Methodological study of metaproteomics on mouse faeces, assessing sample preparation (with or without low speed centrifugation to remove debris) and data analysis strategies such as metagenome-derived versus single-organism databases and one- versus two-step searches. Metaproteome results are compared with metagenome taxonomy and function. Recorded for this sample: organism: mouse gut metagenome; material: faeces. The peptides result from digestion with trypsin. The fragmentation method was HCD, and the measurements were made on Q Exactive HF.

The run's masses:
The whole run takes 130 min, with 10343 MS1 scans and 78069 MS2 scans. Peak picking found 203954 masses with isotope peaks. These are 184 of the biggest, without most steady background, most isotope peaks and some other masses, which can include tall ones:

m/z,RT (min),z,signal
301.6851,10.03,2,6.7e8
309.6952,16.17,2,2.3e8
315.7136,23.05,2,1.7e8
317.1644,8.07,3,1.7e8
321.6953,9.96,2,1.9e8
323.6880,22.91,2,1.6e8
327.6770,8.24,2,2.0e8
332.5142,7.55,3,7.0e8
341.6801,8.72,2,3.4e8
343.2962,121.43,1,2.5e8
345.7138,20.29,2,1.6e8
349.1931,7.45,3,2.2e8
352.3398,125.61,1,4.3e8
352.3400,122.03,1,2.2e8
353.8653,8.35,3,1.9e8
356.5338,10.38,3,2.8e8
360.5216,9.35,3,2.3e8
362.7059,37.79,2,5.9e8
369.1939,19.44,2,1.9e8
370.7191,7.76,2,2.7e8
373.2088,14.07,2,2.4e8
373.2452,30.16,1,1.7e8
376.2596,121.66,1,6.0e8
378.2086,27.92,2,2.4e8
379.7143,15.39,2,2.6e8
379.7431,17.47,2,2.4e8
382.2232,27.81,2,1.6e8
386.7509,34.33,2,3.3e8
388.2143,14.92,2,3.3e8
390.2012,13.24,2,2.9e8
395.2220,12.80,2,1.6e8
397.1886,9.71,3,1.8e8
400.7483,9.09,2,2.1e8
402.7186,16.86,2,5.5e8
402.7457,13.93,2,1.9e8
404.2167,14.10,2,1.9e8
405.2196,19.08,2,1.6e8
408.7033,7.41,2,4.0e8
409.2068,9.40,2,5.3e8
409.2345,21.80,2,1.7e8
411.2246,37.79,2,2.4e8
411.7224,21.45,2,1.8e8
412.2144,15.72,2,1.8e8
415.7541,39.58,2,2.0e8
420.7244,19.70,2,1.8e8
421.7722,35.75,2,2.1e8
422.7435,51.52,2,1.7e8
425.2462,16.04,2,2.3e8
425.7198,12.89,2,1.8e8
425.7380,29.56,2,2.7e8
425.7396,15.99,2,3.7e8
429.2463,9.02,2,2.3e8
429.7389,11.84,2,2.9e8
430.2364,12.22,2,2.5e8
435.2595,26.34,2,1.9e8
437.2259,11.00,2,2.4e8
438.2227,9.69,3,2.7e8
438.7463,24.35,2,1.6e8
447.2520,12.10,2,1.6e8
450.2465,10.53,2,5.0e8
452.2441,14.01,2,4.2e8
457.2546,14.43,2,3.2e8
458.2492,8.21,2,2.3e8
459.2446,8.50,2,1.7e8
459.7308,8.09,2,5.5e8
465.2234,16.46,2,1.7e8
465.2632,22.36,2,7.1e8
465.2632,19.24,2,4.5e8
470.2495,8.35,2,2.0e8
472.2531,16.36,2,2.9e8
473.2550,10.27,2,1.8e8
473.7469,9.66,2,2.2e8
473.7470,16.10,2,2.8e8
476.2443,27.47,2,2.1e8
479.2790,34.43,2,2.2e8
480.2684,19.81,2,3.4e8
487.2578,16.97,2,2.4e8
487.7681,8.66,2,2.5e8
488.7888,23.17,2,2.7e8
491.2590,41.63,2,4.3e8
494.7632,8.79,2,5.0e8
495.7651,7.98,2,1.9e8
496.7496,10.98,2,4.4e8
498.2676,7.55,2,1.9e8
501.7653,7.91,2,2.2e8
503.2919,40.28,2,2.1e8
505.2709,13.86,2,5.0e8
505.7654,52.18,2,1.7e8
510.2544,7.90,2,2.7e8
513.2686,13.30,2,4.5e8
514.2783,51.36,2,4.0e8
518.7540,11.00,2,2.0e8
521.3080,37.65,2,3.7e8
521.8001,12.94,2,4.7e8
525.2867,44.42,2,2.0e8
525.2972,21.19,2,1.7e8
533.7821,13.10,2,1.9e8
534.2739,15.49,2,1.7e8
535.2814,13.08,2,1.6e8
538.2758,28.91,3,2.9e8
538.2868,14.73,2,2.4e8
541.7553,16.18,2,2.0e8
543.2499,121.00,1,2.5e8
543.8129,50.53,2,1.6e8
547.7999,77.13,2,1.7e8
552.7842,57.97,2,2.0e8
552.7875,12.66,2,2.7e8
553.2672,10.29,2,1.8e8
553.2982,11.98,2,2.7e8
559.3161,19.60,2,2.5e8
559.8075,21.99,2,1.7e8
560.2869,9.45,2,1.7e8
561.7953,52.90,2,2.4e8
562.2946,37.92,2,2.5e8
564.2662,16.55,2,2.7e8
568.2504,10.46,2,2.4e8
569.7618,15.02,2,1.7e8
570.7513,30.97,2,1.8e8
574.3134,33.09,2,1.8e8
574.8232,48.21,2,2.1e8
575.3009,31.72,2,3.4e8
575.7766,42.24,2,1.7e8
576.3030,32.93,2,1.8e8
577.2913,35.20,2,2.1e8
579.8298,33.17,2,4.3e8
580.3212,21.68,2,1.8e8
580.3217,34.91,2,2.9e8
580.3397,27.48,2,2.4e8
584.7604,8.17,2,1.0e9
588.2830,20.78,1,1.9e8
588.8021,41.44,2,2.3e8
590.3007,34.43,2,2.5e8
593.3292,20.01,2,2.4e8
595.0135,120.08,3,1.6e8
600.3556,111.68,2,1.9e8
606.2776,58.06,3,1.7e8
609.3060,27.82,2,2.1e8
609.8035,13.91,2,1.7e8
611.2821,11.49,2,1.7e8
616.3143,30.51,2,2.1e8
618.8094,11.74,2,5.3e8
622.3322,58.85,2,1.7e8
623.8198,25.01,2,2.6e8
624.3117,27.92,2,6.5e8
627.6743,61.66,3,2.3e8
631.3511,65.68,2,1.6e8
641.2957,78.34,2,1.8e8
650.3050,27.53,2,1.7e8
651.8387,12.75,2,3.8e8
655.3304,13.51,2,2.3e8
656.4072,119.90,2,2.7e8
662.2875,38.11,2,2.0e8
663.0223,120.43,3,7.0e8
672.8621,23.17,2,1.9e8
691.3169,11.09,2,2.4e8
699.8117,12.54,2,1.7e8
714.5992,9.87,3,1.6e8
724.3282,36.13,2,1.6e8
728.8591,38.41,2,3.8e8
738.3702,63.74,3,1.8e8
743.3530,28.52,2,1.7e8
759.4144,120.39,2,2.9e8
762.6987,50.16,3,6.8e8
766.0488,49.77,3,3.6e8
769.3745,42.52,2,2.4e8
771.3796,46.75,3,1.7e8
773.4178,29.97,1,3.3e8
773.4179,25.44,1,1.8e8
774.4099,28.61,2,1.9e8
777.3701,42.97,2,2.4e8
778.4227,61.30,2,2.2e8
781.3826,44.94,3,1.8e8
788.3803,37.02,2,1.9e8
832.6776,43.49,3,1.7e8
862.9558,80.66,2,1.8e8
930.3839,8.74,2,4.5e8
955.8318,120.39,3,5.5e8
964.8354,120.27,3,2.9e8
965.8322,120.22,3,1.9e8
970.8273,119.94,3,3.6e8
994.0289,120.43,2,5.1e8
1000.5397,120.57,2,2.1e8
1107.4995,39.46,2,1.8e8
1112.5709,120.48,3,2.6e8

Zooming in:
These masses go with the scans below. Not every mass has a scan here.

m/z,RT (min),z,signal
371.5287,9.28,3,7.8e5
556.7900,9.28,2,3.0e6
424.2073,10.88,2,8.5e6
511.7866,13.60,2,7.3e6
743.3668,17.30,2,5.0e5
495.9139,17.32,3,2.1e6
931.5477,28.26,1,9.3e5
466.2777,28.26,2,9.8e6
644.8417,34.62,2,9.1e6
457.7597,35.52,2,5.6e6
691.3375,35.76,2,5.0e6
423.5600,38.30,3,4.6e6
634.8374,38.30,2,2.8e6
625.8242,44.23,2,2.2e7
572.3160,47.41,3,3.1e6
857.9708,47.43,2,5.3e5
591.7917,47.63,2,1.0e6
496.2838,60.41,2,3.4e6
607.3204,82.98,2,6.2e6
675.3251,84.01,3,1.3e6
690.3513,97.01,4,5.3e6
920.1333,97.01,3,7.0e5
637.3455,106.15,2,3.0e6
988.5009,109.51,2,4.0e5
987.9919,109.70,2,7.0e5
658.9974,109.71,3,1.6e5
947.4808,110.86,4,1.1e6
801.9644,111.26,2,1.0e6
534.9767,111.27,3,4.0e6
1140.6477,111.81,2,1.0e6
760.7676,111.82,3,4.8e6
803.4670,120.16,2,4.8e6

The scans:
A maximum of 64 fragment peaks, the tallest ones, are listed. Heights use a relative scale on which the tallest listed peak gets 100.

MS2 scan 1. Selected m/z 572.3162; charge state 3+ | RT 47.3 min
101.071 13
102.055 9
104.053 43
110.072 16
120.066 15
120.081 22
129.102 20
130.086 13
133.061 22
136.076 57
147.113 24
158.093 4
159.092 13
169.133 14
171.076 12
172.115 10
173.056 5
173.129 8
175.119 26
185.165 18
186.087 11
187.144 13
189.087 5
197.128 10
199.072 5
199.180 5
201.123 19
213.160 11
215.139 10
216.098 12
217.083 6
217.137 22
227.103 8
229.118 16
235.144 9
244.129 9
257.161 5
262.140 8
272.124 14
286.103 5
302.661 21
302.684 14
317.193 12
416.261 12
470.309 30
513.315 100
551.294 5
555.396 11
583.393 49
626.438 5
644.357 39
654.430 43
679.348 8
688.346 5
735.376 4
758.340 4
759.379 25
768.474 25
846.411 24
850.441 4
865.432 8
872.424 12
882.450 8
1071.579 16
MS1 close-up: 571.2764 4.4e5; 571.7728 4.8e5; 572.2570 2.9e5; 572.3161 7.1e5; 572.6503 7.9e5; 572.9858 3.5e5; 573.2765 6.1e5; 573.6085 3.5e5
Candidate: RTVLIANTSDMPVAAR
Match confidence: 99%
Assignments:
104.053	M immonium
158.093	y1-NH3+
169.133	internal-PV-CO
171.076	internal-TS-H2O
173.129	internal-TV-CO
175.119	y1+
185.165	internal-VL-CO
186.087	internal-AN
189.087	internal-TS
197.128	internal-PV
201.123	internal-TV
213.160	internal-VL
216.098	internal-NT
257.161	y5++
317.193	y3+
416.261	y4+
470.309	b4+
513.315	y5+
555.396	a5+
583.393	b5+
626.438	a6+
644.357	y6+
654.430	b6+
759.379	y7+
768.474	b7+
846.411	y8+
1071.579	b10+

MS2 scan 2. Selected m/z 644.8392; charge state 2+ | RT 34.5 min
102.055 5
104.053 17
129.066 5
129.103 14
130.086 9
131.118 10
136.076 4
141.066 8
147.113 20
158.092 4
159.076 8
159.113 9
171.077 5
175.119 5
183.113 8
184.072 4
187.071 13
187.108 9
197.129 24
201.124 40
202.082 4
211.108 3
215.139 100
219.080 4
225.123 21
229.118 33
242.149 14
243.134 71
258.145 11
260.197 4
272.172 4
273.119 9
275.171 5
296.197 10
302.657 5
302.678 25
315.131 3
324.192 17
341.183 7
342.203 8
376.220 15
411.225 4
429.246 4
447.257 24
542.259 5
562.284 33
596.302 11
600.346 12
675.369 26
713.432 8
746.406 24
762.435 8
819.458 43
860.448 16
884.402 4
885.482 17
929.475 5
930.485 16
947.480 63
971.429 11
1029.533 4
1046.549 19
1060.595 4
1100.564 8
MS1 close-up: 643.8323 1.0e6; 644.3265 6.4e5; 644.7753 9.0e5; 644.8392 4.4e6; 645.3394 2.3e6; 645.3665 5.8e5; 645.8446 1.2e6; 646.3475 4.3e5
Candidate: not identified

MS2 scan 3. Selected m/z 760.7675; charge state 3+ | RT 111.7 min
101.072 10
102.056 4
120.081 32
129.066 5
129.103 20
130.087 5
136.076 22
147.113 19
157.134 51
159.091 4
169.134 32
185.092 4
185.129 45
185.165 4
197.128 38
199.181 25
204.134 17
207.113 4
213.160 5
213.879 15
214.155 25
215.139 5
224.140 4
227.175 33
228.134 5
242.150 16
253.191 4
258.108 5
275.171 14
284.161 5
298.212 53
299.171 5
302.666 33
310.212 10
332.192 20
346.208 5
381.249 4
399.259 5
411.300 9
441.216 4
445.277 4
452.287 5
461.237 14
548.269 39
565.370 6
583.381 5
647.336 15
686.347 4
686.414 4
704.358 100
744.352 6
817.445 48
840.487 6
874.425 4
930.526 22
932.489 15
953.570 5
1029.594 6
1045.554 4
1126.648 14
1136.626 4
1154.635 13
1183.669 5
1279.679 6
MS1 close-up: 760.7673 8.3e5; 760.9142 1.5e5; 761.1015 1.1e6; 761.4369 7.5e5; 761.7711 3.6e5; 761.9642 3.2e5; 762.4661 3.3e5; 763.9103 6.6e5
Candidate: AILLTAQELNSPVILGVSEGAGK
Match confidence: 99%
Assignments:
101.072	Q immonium
102.056	E immonium
129.066	internal-GA
129.103	y1-H2O+
130.087	y1-NH3+
147.113	y1+
157.134	a2+
169.134	internal-PV-CO
185.092	internal-SP
185.129	b2+
185.165	internal-VI-CO
197.128	internal-PV
199.181	internal-IL-CO
204.134	y2+
213.160	internal-VI
215.139	internal-LT
227.175	internal-IL
228.134	internal-LN
258.108	internal-QE
275.171	y3+
284.161	internal-SPV
298.212	b3+
310.212	internal-PVI
332.192	y4+
399.259	internal-LLTA
411.300	b4+
461.237	y5+
548.269	y6+
565.370	b6-H2O+
583.381	b6+
647.336	y7+
686.347	y8-H2O+
704.358	y8+
817.445	y9+
840.487	b8+
930.526	y10+
953.570	b9+
1029.594	y11+
1126.648	y12+
1136.626	b11-H2O+
1154.635	b11+

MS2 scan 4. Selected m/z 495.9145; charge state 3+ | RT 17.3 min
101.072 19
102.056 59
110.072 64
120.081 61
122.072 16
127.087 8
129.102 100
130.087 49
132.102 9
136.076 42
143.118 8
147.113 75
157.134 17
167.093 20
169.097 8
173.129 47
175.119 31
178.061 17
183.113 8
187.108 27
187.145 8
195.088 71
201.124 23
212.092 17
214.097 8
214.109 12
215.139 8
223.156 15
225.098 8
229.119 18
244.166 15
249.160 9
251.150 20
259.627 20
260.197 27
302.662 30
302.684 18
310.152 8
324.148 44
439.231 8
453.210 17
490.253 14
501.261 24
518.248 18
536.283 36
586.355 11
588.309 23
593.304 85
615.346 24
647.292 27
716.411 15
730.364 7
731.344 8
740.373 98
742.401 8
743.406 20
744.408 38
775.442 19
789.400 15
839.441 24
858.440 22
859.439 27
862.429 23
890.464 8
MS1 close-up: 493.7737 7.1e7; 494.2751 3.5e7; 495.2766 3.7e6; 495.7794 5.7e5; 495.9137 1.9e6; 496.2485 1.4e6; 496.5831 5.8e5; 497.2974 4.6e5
Candidate: GHVSHEVFGPTYR
Match confidence: 99%
Assignments:
102.056	E immonium
110.072	H immonium
120.081	F immonium
136.076	Y immonium
167.093	a2+
175.119	y1+
195.088	b2+
259.627	b5++
324.148	b6++
439.231	y3+
453.210	internal-VSHE
490.253	a5+
518.248	b5+
536.283	y4+
593.304	y5+
647.292	b6+
740.373	y6+
839.441	y7+

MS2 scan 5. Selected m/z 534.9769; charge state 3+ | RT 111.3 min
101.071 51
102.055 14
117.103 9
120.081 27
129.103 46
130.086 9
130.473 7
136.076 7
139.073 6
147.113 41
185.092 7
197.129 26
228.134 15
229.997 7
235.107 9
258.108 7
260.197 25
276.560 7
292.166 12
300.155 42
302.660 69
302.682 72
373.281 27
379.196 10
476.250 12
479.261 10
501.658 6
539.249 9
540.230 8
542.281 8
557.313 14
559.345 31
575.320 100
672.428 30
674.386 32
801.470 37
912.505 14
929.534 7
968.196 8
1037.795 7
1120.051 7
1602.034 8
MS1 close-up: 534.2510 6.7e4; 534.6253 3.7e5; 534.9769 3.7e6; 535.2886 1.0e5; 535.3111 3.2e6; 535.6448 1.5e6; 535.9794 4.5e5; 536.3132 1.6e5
Candidate: KYSPVVQELADLIK
Match confidence: 99%
Assignments:
101.071	Q immonium
102.055	E immonium
129.103	y1-H2O+
130.086	y1-NH3+
136.076	Y immonium
147.113	y1+
185.092	internal-SP
197.129	internal-PV
228.134	internal-VQ
258.108	internal-QE
260.197	y2+
292.166	b2+
300.155	internal-LAD
373.281	y3+
379.196	b3+
476.250	b4+
557.313	b5-H2O+
559.345	y5+
575.320	b5+
672.428	y6+
674.386	b6+
801.470	y7+
912.505	y8-NH3+
929.534	y8+

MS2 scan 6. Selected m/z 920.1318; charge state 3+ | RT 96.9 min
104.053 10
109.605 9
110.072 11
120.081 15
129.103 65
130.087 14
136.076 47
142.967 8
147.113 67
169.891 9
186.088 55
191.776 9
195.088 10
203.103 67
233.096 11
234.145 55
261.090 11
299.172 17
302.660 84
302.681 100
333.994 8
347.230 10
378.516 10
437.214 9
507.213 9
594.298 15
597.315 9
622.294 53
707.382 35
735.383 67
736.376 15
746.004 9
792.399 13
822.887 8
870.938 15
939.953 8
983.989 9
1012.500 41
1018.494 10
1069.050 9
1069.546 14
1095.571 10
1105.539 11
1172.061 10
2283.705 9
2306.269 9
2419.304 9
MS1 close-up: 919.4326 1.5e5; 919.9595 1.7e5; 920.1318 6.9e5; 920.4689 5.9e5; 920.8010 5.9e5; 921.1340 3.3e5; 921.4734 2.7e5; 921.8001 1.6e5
Candidate: GQLEGHLGPETPLAMDRFPYMALSK
Match confidence: 90%
Assignments:
104.053	M immonium
110.072	H immonium
120.081	F immonium
129.103	y1-H2O+
130.087	y1-NH3+
136.076	Y immonium
147.113	y1+
186.088	b2+
195.088	internal-GH
234.145	y2+
299.172	b3+
347.230	y3+
437.214	internal-LEGH
594.298	a6+
622.294	b6+
707.382	a7+
735.383	b7+
792.399	b8+
870.938	y15++
983.989	y17++
1012.500	y18++
1018.494	b10+
1069.050	y19++
1069.546	y19++ 13C
1095.571	y9-NH3+
1105.539	b20++

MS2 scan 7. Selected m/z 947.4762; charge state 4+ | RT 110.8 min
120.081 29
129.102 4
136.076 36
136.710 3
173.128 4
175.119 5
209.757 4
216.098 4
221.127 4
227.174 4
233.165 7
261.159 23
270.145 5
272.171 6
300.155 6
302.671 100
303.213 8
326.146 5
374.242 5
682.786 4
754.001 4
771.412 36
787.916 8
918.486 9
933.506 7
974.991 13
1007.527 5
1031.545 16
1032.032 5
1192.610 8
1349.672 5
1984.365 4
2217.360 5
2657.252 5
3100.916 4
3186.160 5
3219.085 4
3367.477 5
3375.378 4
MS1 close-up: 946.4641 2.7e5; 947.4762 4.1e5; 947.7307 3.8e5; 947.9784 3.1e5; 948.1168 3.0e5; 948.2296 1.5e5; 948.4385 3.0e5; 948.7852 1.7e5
Candidate: FLLYTNENPNNYQIISATDPATINASNFQLDRK as its M+1 isotope
Match confidence: 35%
Other contenders: FLLYTNENPN[Deamidated]NYQIISATDPATINASNFQLDRK, 15%; FLLYTN[Deamidated]ENPNNYQIISATDPATINASNFQLDRK, 10%; FLLYTNENPNN[Deamidated]YQIISATDPATINASNFQLDRK, 10%
The extra dalton could be deamidation or an isotope peak.
Assignments, taking the likeliest candidate:
120.081	F immonium
129.102	y1-H2O+
136.076	Y immonium
233.165	a2+
261.159	b2+
270.145	internal-PAT
303.213	y2+
326.146	internal-NPN
374.242	b3+
787.916	y14++
974.991	y18++
1007.527	y8+
1192.610	y10+

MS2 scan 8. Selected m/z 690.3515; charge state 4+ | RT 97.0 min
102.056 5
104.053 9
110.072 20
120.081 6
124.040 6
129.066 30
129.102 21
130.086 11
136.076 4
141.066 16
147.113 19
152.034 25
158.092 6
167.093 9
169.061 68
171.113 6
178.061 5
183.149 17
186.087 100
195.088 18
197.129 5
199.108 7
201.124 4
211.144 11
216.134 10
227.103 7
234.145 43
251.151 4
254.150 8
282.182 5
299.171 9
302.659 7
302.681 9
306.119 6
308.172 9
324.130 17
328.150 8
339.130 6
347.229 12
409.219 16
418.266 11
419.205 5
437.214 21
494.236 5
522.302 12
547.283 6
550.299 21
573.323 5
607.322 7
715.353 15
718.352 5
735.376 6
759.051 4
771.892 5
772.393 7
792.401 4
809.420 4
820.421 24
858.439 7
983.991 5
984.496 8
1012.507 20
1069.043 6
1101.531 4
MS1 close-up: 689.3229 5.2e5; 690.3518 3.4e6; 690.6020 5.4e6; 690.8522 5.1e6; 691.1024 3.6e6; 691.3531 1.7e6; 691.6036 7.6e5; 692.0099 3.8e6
The same neutral mass as scan 6, at another charge and at about the same time. The peaks in common include that scan's b7+, b8+, y1+, y2+, y3+, y17++, y18++ and y19++.
Candidate: GQLEGHLGPETPLAMDRFPYMALSK
Match confidence: 99%
Assignments:
102.056	E immonium
104.053	M immonium
110.072	H immonium
120.081	F immonium
129.102	y1-H2O+
130.086	y1-NH3+
136.076	Y immonium
147.113	y1+
158.092	a2+
167.093	internal-GH-CO
169.061	b2-NH3+
171.113	internal-LG
183.149	internal-PL-CO
186.087	b2+
195.088	internal-GH
199.108	internal-TP
201.124	y4-NH3++
211.144	internal-PL
216.134	y2-H2O+
227.103	internal-PE
234.145	y2+
251.151	internal-HL
282.182	internal-PLA
299.171	b3+
306.119	internal-EGH-H2O
308.172	internal-GHL
324.130	internal-EGH
328.150	internal-PET
347.229	y3+
418.266	y4+
419.205	internal-DRF
437.214	internal-LEGH
547.283	y14+++
715.353	y12++
718.352	b7-NH3+
735.376	b7+
771.892	y13++
772.393	y13++ 13C
792.401	b8+
809.420	y7+
820.421	y14++
858.439	y23+++
983.991	y17++
984.496	y17++ 13C
1012.507	y18++
1069.043	y19++
1101.531	b11-H2O+

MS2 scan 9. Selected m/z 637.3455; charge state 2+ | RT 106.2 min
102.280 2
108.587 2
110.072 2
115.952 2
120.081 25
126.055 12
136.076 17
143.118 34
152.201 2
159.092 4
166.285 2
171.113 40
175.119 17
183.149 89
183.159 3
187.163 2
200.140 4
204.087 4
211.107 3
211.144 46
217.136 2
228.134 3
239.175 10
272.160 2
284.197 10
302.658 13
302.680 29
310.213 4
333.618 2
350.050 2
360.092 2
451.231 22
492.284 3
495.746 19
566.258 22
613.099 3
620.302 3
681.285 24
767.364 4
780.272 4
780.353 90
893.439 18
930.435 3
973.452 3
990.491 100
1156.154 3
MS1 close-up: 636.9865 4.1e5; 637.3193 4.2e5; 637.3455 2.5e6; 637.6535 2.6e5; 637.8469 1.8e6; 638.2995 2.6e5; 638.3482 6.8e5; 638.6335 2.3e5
Candidate: GLLPIVDDFER
Match confidence: 99%
Assignments:
120.081	F immonium
143.118	a2+
171.113	b2+
175.119	y1+
183.149	internal-LP-CO
211.144	internal-LP
284.197	b3+
310.213	internal-PIV
451.231	y3+
495.746	y8++
566.258	y4+
681.285	y5+
780.353	y6+
893.439	y7+
990.491	y8+

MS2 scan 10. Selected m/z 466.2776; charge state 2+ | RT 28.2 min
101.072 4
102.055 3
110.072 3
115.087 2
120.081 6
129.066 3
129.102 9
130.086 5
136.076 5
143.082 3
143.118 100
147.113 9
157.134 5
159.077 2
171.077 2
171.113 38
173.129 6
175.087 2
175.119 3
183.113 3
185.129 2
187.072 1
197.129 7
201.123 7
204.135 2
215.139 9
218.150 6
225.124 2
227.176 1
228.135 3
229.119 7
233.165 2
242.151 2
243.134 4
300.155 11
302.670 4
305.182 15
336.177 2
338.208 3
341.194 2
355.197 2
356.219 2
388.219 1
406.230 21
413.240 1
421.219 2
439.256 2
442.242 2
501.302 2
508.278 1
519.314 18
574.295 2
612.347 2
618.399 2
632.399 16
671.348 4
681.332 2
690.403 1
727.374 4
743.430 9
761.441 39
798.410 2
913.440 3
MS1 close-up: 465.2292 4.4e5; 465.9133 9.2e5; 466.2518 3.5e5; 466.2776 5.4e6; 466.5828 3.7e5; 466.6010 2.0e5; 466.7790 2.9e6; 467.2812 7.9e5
Candidate: AVELITTGK
Match confidence: 99%
Assignments:
102.055	E immonium
129.102	y1-H2O+
130.086	y1-NH3+
143.118	a2+
147.113	y1+
159.077	internal-TG
171.113	b2+
197.129	internal-IT-H2O
201.123	internal-VE-CO
204.135	y2+
215.139	internal-IT
225.124	internal-EL-H2O
227.176	internal-LI
229.119	internal-VE
243.134	internal-EL
300.155	b3+
305.182	y3+
338.208	internal-ELI-H2O
356.219	internal-ELI
388.219	y4-H2O+
406.230	y4+
413.240	b4+
501.302	y5-H2O+
519.314	y5+
632.399	y6+
743.430	y7-H2O+
761.441	y7+

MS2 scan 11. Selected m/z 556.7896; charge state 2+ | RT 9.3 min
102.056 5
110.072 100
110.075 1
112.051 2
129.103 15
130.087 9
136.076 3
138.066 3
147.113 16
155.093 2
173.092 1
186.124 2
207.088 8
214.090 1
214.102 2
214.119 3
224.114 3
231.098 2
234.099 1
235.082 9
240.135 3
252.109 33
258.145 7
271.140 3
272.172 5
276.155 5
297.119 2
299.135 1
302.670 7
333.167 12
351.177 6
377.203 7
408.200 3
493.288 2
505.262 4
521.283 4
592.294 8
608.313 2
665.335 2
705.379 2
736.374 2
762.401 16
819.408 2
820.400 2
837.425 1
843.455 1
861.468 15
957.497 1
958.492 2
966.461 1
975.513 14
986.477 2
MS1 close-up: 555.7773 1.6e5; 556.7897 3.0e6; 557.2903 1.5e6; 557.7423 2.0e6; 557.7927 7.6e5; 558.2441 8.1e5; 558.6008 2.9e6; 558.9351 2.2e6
Candidate: HNVGISGATEK
Match confidence: 99%
Assignments:
102.056	E immonium
110.072	H immonium
129.103	y1-H2O+
130.087	y1-NH3+
147.113	y1+
173.092	internal-AT
186.124	internal-NV-CO
214.119	internal-NV
224.114	a2+
231.098	internal-TE
234.099	b2-H2O+
235.082	b2-NH3+
252.109	b2+
258.145	y2-H2O+
271.140	internal-NVG
276.155	y2+
351.177	b3+
377.203	y3+
408.200	b4+
493.288	a5+
505.262	y5+
521.283	b5+
592.294	y6+
608.313	b6+
665.335	b7+
705.379	y7+
736.374	b8+
762.401	y8+
819.408	b9-H2O+
820.400	b9-NH3+
837.425	b9+
843.455	y9-H2O+
861.468	y9+
957.497	y10-H2O+
958.492	y10-NH3+
966.461	b10+
975.513	y10+

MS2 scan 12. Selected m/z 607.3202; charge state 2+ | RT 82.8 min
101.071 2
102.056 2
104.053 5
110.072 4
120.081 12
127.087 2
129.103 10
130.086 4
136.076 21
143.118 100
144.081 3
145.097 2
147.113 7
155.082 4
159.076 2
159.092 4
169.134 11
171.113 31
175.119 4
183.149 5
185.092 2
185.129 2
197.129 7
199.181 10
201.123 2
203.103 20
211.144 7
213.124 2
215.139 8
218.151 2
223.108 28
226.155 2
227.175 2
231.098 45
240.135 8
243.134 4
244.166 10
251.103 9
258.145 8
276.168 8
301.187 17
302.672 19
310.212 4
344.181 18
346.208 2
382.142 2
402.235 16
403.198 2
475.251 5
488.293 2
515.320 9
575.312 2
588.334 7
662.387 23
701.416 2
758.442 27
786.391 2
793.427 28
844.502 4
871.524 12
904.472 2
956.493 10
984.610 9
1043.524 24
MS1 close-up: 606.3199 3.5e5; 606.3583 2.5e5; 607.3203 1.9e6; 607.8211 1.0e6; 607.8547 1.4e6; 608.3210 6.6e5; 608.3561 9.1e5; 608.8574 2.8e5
Candidate: GISYMFLTGPK
Match confidence: 99%
Assignments:
104.053	M immonium
120.081	F immonium
127.087	internal-GP-CO
129.103	y1-H2O+
130.086	y1-NH3+
136.076	Y immonium
143.118	a2+
147.113	y1+
155.082	internal-GP
159.076	internal-TG
171.113	b2+
197.129	internal-LT-H2O
201.123	internal-IS
215.139	internal-LT
223.108	internal-SY-CO
226.155	y2-H2O+
240.135	b3-H2O+
244.166	y2+
251.103	internal-SY
258.145	b3+
301.187	y3+
382.142	internal-SYM
402.235	y4+
403.198	b4-H2O+
515.320	y5+
662.387	y6+
793.427	y7+
956.493	y8+
1043.524	y9+

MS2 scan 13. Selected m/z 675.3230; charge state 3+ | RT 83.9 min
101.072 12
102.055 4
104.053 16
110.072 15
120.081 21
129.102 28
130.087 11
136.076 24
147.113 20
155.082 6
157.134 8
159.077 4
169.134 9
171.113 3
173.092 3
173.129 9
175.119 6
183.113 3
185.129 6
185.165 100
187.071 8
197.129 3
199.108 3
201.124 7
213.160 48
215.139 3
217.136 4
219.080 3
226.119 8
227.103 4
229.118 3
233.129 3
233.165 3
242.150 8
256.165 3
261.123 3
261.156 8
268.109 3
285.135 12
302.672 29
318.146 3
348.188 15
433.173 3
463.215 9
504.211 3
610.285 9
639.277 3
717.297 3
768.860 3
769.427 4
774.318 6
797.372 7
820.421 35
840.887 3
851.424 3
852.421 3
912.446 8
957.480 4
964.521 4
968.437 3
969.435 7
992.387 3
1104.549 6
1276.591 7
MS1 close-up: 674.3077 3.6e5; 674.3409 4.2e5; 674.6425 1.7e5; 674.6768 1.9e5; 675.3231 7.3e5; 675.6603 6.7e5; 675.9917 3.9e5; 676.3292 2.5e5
Candidate: VIMSGPYGDFHPIFDSNK
Match confidence: 90%
Assignments:
104.053	M immonium
110.072	H immonium
120.081	F immonium
129.102	y1-H2O+
130.087	y1-NH3+
136.076	Y immonium
147.113	y1+
155.082	internal-GP
185.165	a2+
213.160	b2+
219.080	internal-MS
233.129	internal-PY-CO
261.123	internal-PY
261.156	y2+
285.135	internal-FH
318.146	internal-GPY
348.188	y3+
433.173	internal-PYGD
463.215	y4+
610.285	y5+
717.297	internal-PYGDFH
768.860	y13++
797.372	y14++
820.421	y7+
840.887	y15++
957.480	y8+
1104.549	y9+
1276.591	y11+

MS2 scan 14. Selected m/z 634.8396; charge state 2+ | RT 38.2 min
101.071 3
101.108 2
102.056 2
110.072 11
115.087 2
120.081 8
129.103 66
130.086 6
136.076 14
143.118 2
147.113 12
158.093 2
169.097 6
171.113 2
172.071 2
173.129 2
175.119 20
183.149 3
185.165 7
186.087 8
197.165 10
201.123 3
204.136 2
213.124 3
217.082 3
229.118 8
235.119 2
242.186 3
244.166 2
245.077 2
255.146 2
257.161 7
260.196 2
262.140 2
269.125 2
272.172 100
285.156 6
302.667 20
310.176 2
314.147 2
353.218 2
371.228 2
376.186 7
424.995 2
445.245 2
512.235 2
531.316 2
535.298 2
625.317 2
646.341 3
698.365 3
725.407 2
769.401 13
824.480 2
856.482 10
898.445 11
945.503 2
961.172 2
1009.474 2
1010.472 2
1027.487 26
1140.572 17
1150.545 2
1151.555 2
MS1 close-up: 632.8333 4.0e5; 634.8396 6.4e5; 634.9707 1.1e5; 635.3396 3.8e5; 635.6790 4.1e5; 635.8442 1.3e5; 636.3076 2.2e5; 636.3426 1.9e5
Candidate: KLEEAYNFVR
Match confidence: 99%
Assignments:
101.108	a1+
102.056	E immonium
120.081	F immonium
136.076	Y immonium
158.093	y1-NH3+
175.119	y1+
242.186	b2+
257.161	y2-NH3+
353.218	b3-H2O+
371.228	b3+
535.298	y4+
698.365	y5+
769.401	y6+
898.445	y7+
1009.474	y8-H2O+
1010.472	y8-H2O+ 13C
1027.487	y8+
1140.572	y9+

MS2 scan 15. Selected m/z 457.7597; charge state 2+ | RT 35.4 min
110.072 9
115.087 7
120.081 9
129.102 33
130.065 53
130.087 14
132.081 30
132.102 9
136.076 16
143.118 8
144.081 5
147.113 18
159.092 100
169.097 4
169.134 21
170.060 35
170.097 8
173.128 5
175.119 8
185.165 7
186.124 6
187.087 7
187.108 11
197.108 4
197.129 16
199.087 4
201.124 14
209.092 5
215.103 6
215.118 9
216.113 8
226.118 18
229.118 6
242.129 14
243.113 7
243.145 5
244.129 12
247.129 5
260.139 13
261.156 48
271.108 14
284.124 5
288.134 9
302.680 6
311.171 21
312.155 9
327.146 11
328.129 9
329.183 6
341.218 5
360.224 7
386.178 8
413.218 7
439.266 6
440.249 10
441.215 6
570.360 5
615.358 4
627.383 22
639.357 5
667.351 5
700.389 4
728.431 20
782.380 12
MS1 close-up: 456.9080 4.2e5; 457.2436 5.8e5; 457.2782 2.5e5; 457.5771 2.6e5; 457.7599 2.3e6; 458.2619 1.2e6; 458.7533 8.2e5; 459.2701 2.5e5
Candidate: WTGIPVNK
Match confidence: 99%
Assignments:
129.102	y1-H2O+
130.087	y1-NH3+
147.113	y1+
159.092	W immonium
243.145	y2-H2O+
244.129	y2-NH3+
260.139	a2+
261.156	y2+
288.134	b2+
311.171	internal-PVN
327.146	b3-H2O+
360.224	y3+
439.266	y4-H2O+
440.249	y4-NH3+
570.360	y5+
627.383	y6+
728.431	y7+

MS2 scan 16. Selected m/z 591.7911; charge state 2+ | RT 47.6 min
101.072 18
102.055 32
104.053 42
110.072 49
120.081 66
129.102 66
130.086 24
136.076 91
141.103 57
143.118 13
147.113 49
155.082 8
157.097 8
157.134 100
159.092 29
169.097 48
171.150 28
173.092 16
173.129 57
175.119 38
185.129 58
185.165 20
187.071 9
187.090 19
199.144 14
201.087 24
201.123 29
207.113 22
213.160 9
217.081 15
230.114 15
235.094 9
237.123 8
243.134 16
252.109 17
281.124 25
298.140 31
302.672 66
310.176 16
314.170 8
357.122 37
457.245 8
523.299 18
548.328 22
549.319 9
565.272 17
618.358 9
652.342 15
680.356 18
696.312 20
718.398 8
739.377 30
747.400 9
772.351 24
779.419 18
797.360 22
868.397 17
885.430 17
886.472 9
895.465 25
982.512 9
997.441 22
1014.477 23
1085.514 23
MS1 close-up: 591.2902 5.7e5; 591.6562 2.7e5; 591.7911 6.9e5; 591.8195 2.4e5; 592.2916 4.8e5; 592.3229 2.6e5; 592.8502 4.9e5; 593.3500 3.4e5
Candidate: ALEATMENFR as its M+1 isotope
Match confidence: 90%
Assignments:
102.055	E immonium
104.053	M immonium
120.081	F immonium
157.134	a2+
175.119	y1+
185.129	b2+
314.170	b3+
565.272	y4+
696.312	y5+
797.360	y6+
868.397	y7+
997.441	y8+

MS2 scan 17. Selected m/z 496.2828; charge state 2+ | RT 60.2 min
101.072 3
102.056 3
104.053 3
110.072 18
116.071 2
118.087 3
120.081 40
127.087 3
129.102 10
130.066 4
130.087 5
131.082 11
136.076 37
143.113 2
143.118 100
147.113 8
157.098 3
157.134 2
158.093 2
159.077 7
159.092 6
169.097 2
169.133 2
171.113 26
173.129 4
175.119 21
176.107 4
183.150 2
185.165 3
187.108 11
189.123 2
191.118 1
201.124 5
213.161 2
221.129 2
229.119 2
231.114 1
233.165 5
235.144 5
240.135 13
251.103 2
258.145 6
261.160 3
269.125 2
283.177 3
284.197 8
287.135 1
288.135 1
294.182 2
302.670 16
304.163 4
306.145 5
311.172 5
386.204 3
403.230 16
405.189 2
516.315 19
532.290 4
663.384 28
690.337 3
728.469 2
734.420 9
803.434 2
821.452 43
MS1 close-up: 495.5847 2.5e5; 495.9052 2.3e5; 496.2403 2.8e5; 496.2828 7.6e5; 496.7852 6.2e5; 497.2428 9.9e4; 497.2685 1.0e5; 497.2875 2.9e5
Candidate: GISAFIVER
Match confidence: 99%
Assignments:
102.056	E immonium
120.081	F immonium
131.082	internal-SA-CO
143.118	a2+
158.093	y1-NH3+
159.077	internal-SA
171.113	b2+
173.129	internal-IS-CO
175.119	y1+
185.165	internal-IV-CO
201.124	internal-IS
213.161	internal-IV
229.119	internal-VE
233.165	internal-FI-CO
240.135	b3-H2O+
258.145	b3+
261.160	internal-FI
287.135	y2-NH3+
288.135	internal-SAF-H2O
304.163	y2+
306.145	internal-SAF
311.172	b4-H2O+
386.204	y3-NH3+
403.230	y3+
516.315	y4+
663.384	y5+
734.420	y6+
821.452	y7+

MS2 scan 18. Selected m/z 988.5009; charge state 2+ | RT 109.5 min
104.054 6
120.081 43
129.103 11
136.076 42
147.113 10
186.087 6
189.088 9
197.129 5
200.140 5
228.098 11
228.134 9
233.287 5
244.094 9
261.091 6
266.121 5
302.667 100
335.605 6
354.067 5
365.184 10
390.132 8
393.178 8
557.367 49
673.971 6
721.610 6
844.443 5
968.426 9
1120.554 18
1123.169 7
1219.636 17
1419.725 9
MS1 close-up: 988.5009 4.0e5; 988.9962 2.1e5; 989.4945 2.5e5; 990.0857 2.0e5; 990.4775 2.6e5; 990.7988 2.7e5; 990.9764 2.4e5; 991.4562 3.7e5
Candidate: STGFYSLVEFDGDPTIVK as its M+1 isotope
Match confidence: 90%
Assignments:
120.081	F immonium
129.103	y1-H2O+
136.076	Y immonium
147.113	y1+
189.088	b2+
228.098	b3-H2O+
365.184	a4+
393.178	b4+
557.367	y5+
844.443	y8+
1120.554	y10+

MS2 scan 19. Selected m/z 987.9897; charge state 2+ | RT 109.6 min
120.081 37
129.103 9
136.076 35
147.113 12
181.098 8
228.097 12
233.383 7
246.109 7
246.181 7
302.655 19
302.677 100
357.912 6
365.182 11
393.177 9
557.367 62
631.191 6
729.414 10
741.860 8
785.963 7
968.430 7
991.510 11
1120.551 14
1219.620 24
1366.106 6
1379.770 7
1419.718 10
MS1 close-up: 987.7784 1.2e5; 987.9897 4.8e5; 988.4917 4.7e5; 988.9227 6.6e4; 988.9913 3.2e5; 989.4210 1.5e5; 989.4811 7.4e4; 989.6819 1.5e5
Candidate: STGFYSLVEFDGDPTIVK
Match confidence: 99%
Assignments:
120.081	F immonium
129.103	y1-H2O+
136.076	Y immonium
147.113	y1+
228.097	b3-H2O+
246.109	b3+
246.181	y2+
365.182	a4+
393.177	b4+
557.367	y5+
729.414	y7+
991.510	y9+
1120.551	y10+
1219.620	y11+

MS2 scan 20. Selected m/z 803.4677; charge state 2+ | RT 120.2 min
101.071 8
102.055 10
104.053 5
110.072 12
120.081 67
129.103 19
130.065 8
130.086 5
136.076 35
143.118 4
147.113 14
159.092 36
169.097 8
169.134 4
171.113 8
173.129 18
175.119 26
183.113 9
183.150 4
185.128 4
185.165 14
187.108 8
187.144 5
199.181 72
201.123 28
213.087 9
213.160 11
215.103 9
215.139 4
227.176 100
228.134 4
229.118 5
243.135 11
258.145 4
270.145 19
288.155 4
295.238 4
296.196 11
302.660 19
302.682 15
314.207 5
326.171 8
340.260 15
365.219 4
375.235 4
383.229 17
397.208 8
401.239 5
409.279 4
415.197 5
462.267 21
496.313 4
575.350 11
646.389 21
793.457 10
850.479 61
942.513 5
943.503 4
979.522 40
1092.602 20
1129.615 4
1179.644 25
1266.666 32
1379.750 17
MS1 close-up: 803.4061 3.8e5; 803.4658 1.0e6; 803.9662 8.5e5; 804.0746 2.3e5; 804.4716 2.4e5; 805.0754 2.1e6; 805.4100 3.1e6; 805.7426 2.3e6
Candidate: ILLSSLEGFAISSIR
Match confidence: 99%
Assignments:
102.055	E immonium
120.081	F immonium
173.129	internal-LS-CO
175.119	y1+
183.113	internal-LS-H2O
185.128	internal-AI
199.181	a2+
201.123	internal-LS
215.139	internal-LE-CO
227.176	b2+
243.135	internal-LE
270.145	internal-LSS-H2O
288.155	internal-LSS
296.196	internal-LLS-H2O
314.207	internal-LLS
340.260	b3+
375.235	y3+
401.239	internal-LLSS
409.279	b4-H2O+
462.267	y4+
496.313	b5-H2O+
575.350	y5+
646.389	y6+
793.457	y7+
850.479	y8+
979.522	y9+
1092.602	y10+
1179.644	y11+
1266.666	y12+
1379.750	y13+

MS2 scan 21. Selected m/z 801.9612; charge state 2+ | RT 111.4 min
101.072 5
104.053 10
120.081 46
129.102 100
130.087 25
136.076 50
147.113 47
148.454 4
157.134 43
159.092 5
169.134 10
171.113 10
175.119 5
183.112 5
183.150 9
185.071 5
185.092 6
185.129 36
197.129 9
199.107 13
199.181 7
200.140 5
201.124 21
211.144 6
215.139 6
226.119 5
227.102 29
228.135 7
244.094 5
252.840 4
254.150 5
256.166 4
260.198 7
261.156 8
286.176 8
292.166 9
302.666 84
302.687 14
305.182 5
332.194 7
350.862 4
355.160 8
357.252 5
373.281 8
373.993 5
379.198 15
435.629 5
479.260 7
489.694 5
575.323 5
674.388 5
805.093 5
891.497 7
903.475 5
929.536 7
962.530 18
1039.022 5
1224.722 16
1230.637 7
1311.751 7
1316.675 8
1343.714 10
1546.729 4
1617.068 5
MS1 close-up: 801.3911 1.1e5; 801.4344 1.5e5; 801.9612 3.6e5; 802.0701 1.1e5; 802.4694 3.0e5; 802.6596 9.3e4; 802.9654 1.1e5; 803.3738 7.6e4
Same neutral mass as scan 5, at another charge and at about the same time. The peaks in common include that scan's b2+, b3+, b5+, b6+, y1+, y2+, y3+ and y8+.
Candidate: KYSPVVQELADLIK
Match confidence: 99%
Assignments:
101.072	Q immonium
129.102	y1-H2O+
130.087	y1-NH3+
136.076	Y immonium
147.113	y1+
260.198	y2+
292.166	b2+
373.281	y3+
379.198	b3+
575.323	b5+
674.388	b6+
929.536	y8+
1224.722	y11+
1230.637	b11+
1311.751	y12+
1343.714	b12+

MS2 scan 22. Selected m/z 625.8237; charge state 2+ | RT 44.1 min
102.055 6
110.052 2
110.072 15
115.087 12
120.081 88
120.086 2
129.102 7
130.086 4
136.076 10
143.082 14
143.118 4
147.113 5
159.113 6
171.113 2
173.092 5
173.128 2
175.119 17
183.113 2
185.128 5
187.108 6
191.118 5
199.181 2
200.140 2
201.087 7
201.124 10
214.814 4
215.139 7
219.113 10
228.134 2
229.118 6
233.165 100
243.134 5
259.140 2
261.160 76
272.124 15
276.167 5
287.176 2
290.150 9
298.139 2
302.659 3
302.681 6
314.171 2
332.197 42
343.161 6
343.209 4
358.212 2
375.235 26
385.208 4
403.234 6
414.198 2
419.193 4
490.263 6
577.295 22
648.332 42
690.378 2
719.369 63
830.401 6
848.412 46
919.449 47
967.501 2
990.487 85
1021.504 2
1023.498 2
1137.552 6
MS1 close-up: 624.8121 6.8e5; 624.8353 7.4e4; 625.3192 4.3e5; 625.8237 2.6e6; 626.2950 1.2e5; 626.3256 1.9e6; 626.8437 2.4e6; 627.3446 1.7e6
Candidate: LFAAEAASDVTR
Match confidence: 99%
Assignments:
102.055	E immonium
115.087	internal-AA-CO
120.081	F immonium
143.082	internal-AA
173.092	internal-AE-CO
173.128	internal-VT-CO
175.119	y1+
183.113	internal-VT-H2O
191.118	internal-FA-CO
201.087	internal-AE
201.124	internal-VT
219.113	internal-FA
233.165	a2+
259.140	y2-NH3+
261.160	b2+
272.124	internal-AAE
276.167	y2+
290.150	internal-FAA
332.197	b3+
343.161	internal-AAEA
358.212	y3-NH3+
375.235	y3+
403.234	b4+
419.193	internal-FAAE
490.263	y4+
577.295	y5+
648.332	y6+
719.369	y7+
830.401	y8-H2O+
848.412	y8+
919.449	y9+
990.487	y10+
1137.552	y11+

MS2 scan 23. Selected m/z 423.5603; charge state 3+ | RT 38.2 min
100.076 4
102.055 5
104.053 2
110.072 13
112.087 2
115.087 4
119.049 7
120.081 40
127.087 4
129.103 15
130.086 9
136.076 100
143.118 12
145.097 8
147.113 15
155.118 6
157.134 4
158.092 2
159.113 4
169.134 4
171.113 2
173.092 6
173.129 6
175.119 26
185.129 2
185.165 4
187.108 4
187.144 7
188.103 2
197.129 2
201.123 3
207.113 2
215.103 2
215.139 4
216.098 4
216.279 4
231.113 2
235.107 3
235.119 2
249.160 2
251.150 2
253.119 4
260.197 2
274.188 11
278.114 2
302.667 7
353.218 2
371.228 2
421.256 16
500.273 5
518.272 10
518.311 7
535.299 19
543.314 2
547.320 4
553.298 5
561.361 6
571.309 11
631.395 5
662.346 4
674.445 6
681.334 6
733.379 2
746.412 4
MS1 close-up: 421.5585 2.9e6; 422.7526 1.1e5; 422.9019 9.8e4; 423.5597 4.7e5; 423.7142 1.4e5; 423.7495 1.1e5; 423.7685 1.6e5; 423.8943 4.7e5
The same neutral mass as scan 14, in a different charge state and at about the same time. Shared peaks include that scan's b3+, y1+ and y4+.
Candidate: KLEEAYNFVR
Match confidence: 99%
Assignments:
102.055	E immonium
112.087	R-NH3 immonium
120.081	F immonium
136.076	Y immonium
158.092	y1-NH3+
175.119	y1+
207.113	internal-AY-CO
235.107	internal-AY
274.188	y2+
278.114	internal-YN
353.218	b3-H2O+
371.228	b3+
421.256	y3+
500.273	b4+
518.272	y4-NH3+
535.299	y4+
543.314	a5+
553.298	b5-H2O+
571.309	b5+
681.334	y5-NH3+

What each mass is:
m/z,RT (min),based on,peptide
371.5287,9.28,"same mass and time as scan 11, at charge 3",HNVGISGATEK
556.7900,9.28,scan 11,HNVGISGATEK
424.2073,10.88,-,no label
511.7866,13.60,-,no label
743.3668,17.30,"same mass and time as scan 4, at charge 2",GHVSHEVFGPTYR
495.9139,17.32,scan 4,GHVSHEVFGPTYR
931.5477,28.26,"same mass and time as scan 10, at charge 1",AVELITTGK
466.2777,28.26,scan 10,AVELITTGK
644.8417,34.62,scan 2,no label
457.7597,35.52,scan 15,WTGIPVNK
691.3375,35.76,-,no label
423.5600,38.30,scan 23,KLEEAYNFVR
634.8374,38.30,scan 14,KLEEAYNFVR
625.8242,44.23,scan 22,LFAAEAASDVTR
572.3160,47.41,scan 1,RTVLIANTSDMPVAAR
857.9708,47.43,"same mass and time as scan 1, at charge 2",RTVLIANTSDMPVAAR
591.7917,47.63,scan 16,ALEATMENFR as its M+1 isotope
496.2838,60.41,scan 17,GISAFIVER
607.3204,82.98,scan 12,GISYMFLTGPK
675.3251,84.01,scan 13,VIMSGPYGDFHPIFDSNK
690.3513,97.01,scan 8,GQLEGHLGPETPLAMDRFPYMALSK
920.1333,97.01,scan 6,GQLEGHLGPETPLAMDRFPYMALSK
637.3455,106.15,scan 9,GLLPIVDDFER
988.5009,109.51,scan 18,STGFYSLVEFDGDPTIVK as its M+1 isotope
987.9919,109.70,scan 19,STGFYSLVEFDGDPTIVK
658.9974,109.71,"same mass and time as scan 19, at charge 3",STGFYSLVEFDGDPTIVK
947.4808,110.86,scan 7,FLLYTNENPNNYQIISATDPATINASNFQLDRK as its M+1 isotope (only a guess)
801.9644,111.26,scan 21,KYSPVVQELADLIK
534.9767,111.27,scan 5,KYSPVVQELADLIK
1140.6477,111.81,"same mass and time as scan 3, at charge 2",AILLTAQELNSPVILGVSEGAGK
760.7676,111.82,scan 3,AILLTAQELNSPVILGVSEGAGK
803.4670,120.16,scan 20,ILLSSLEGFAISSIR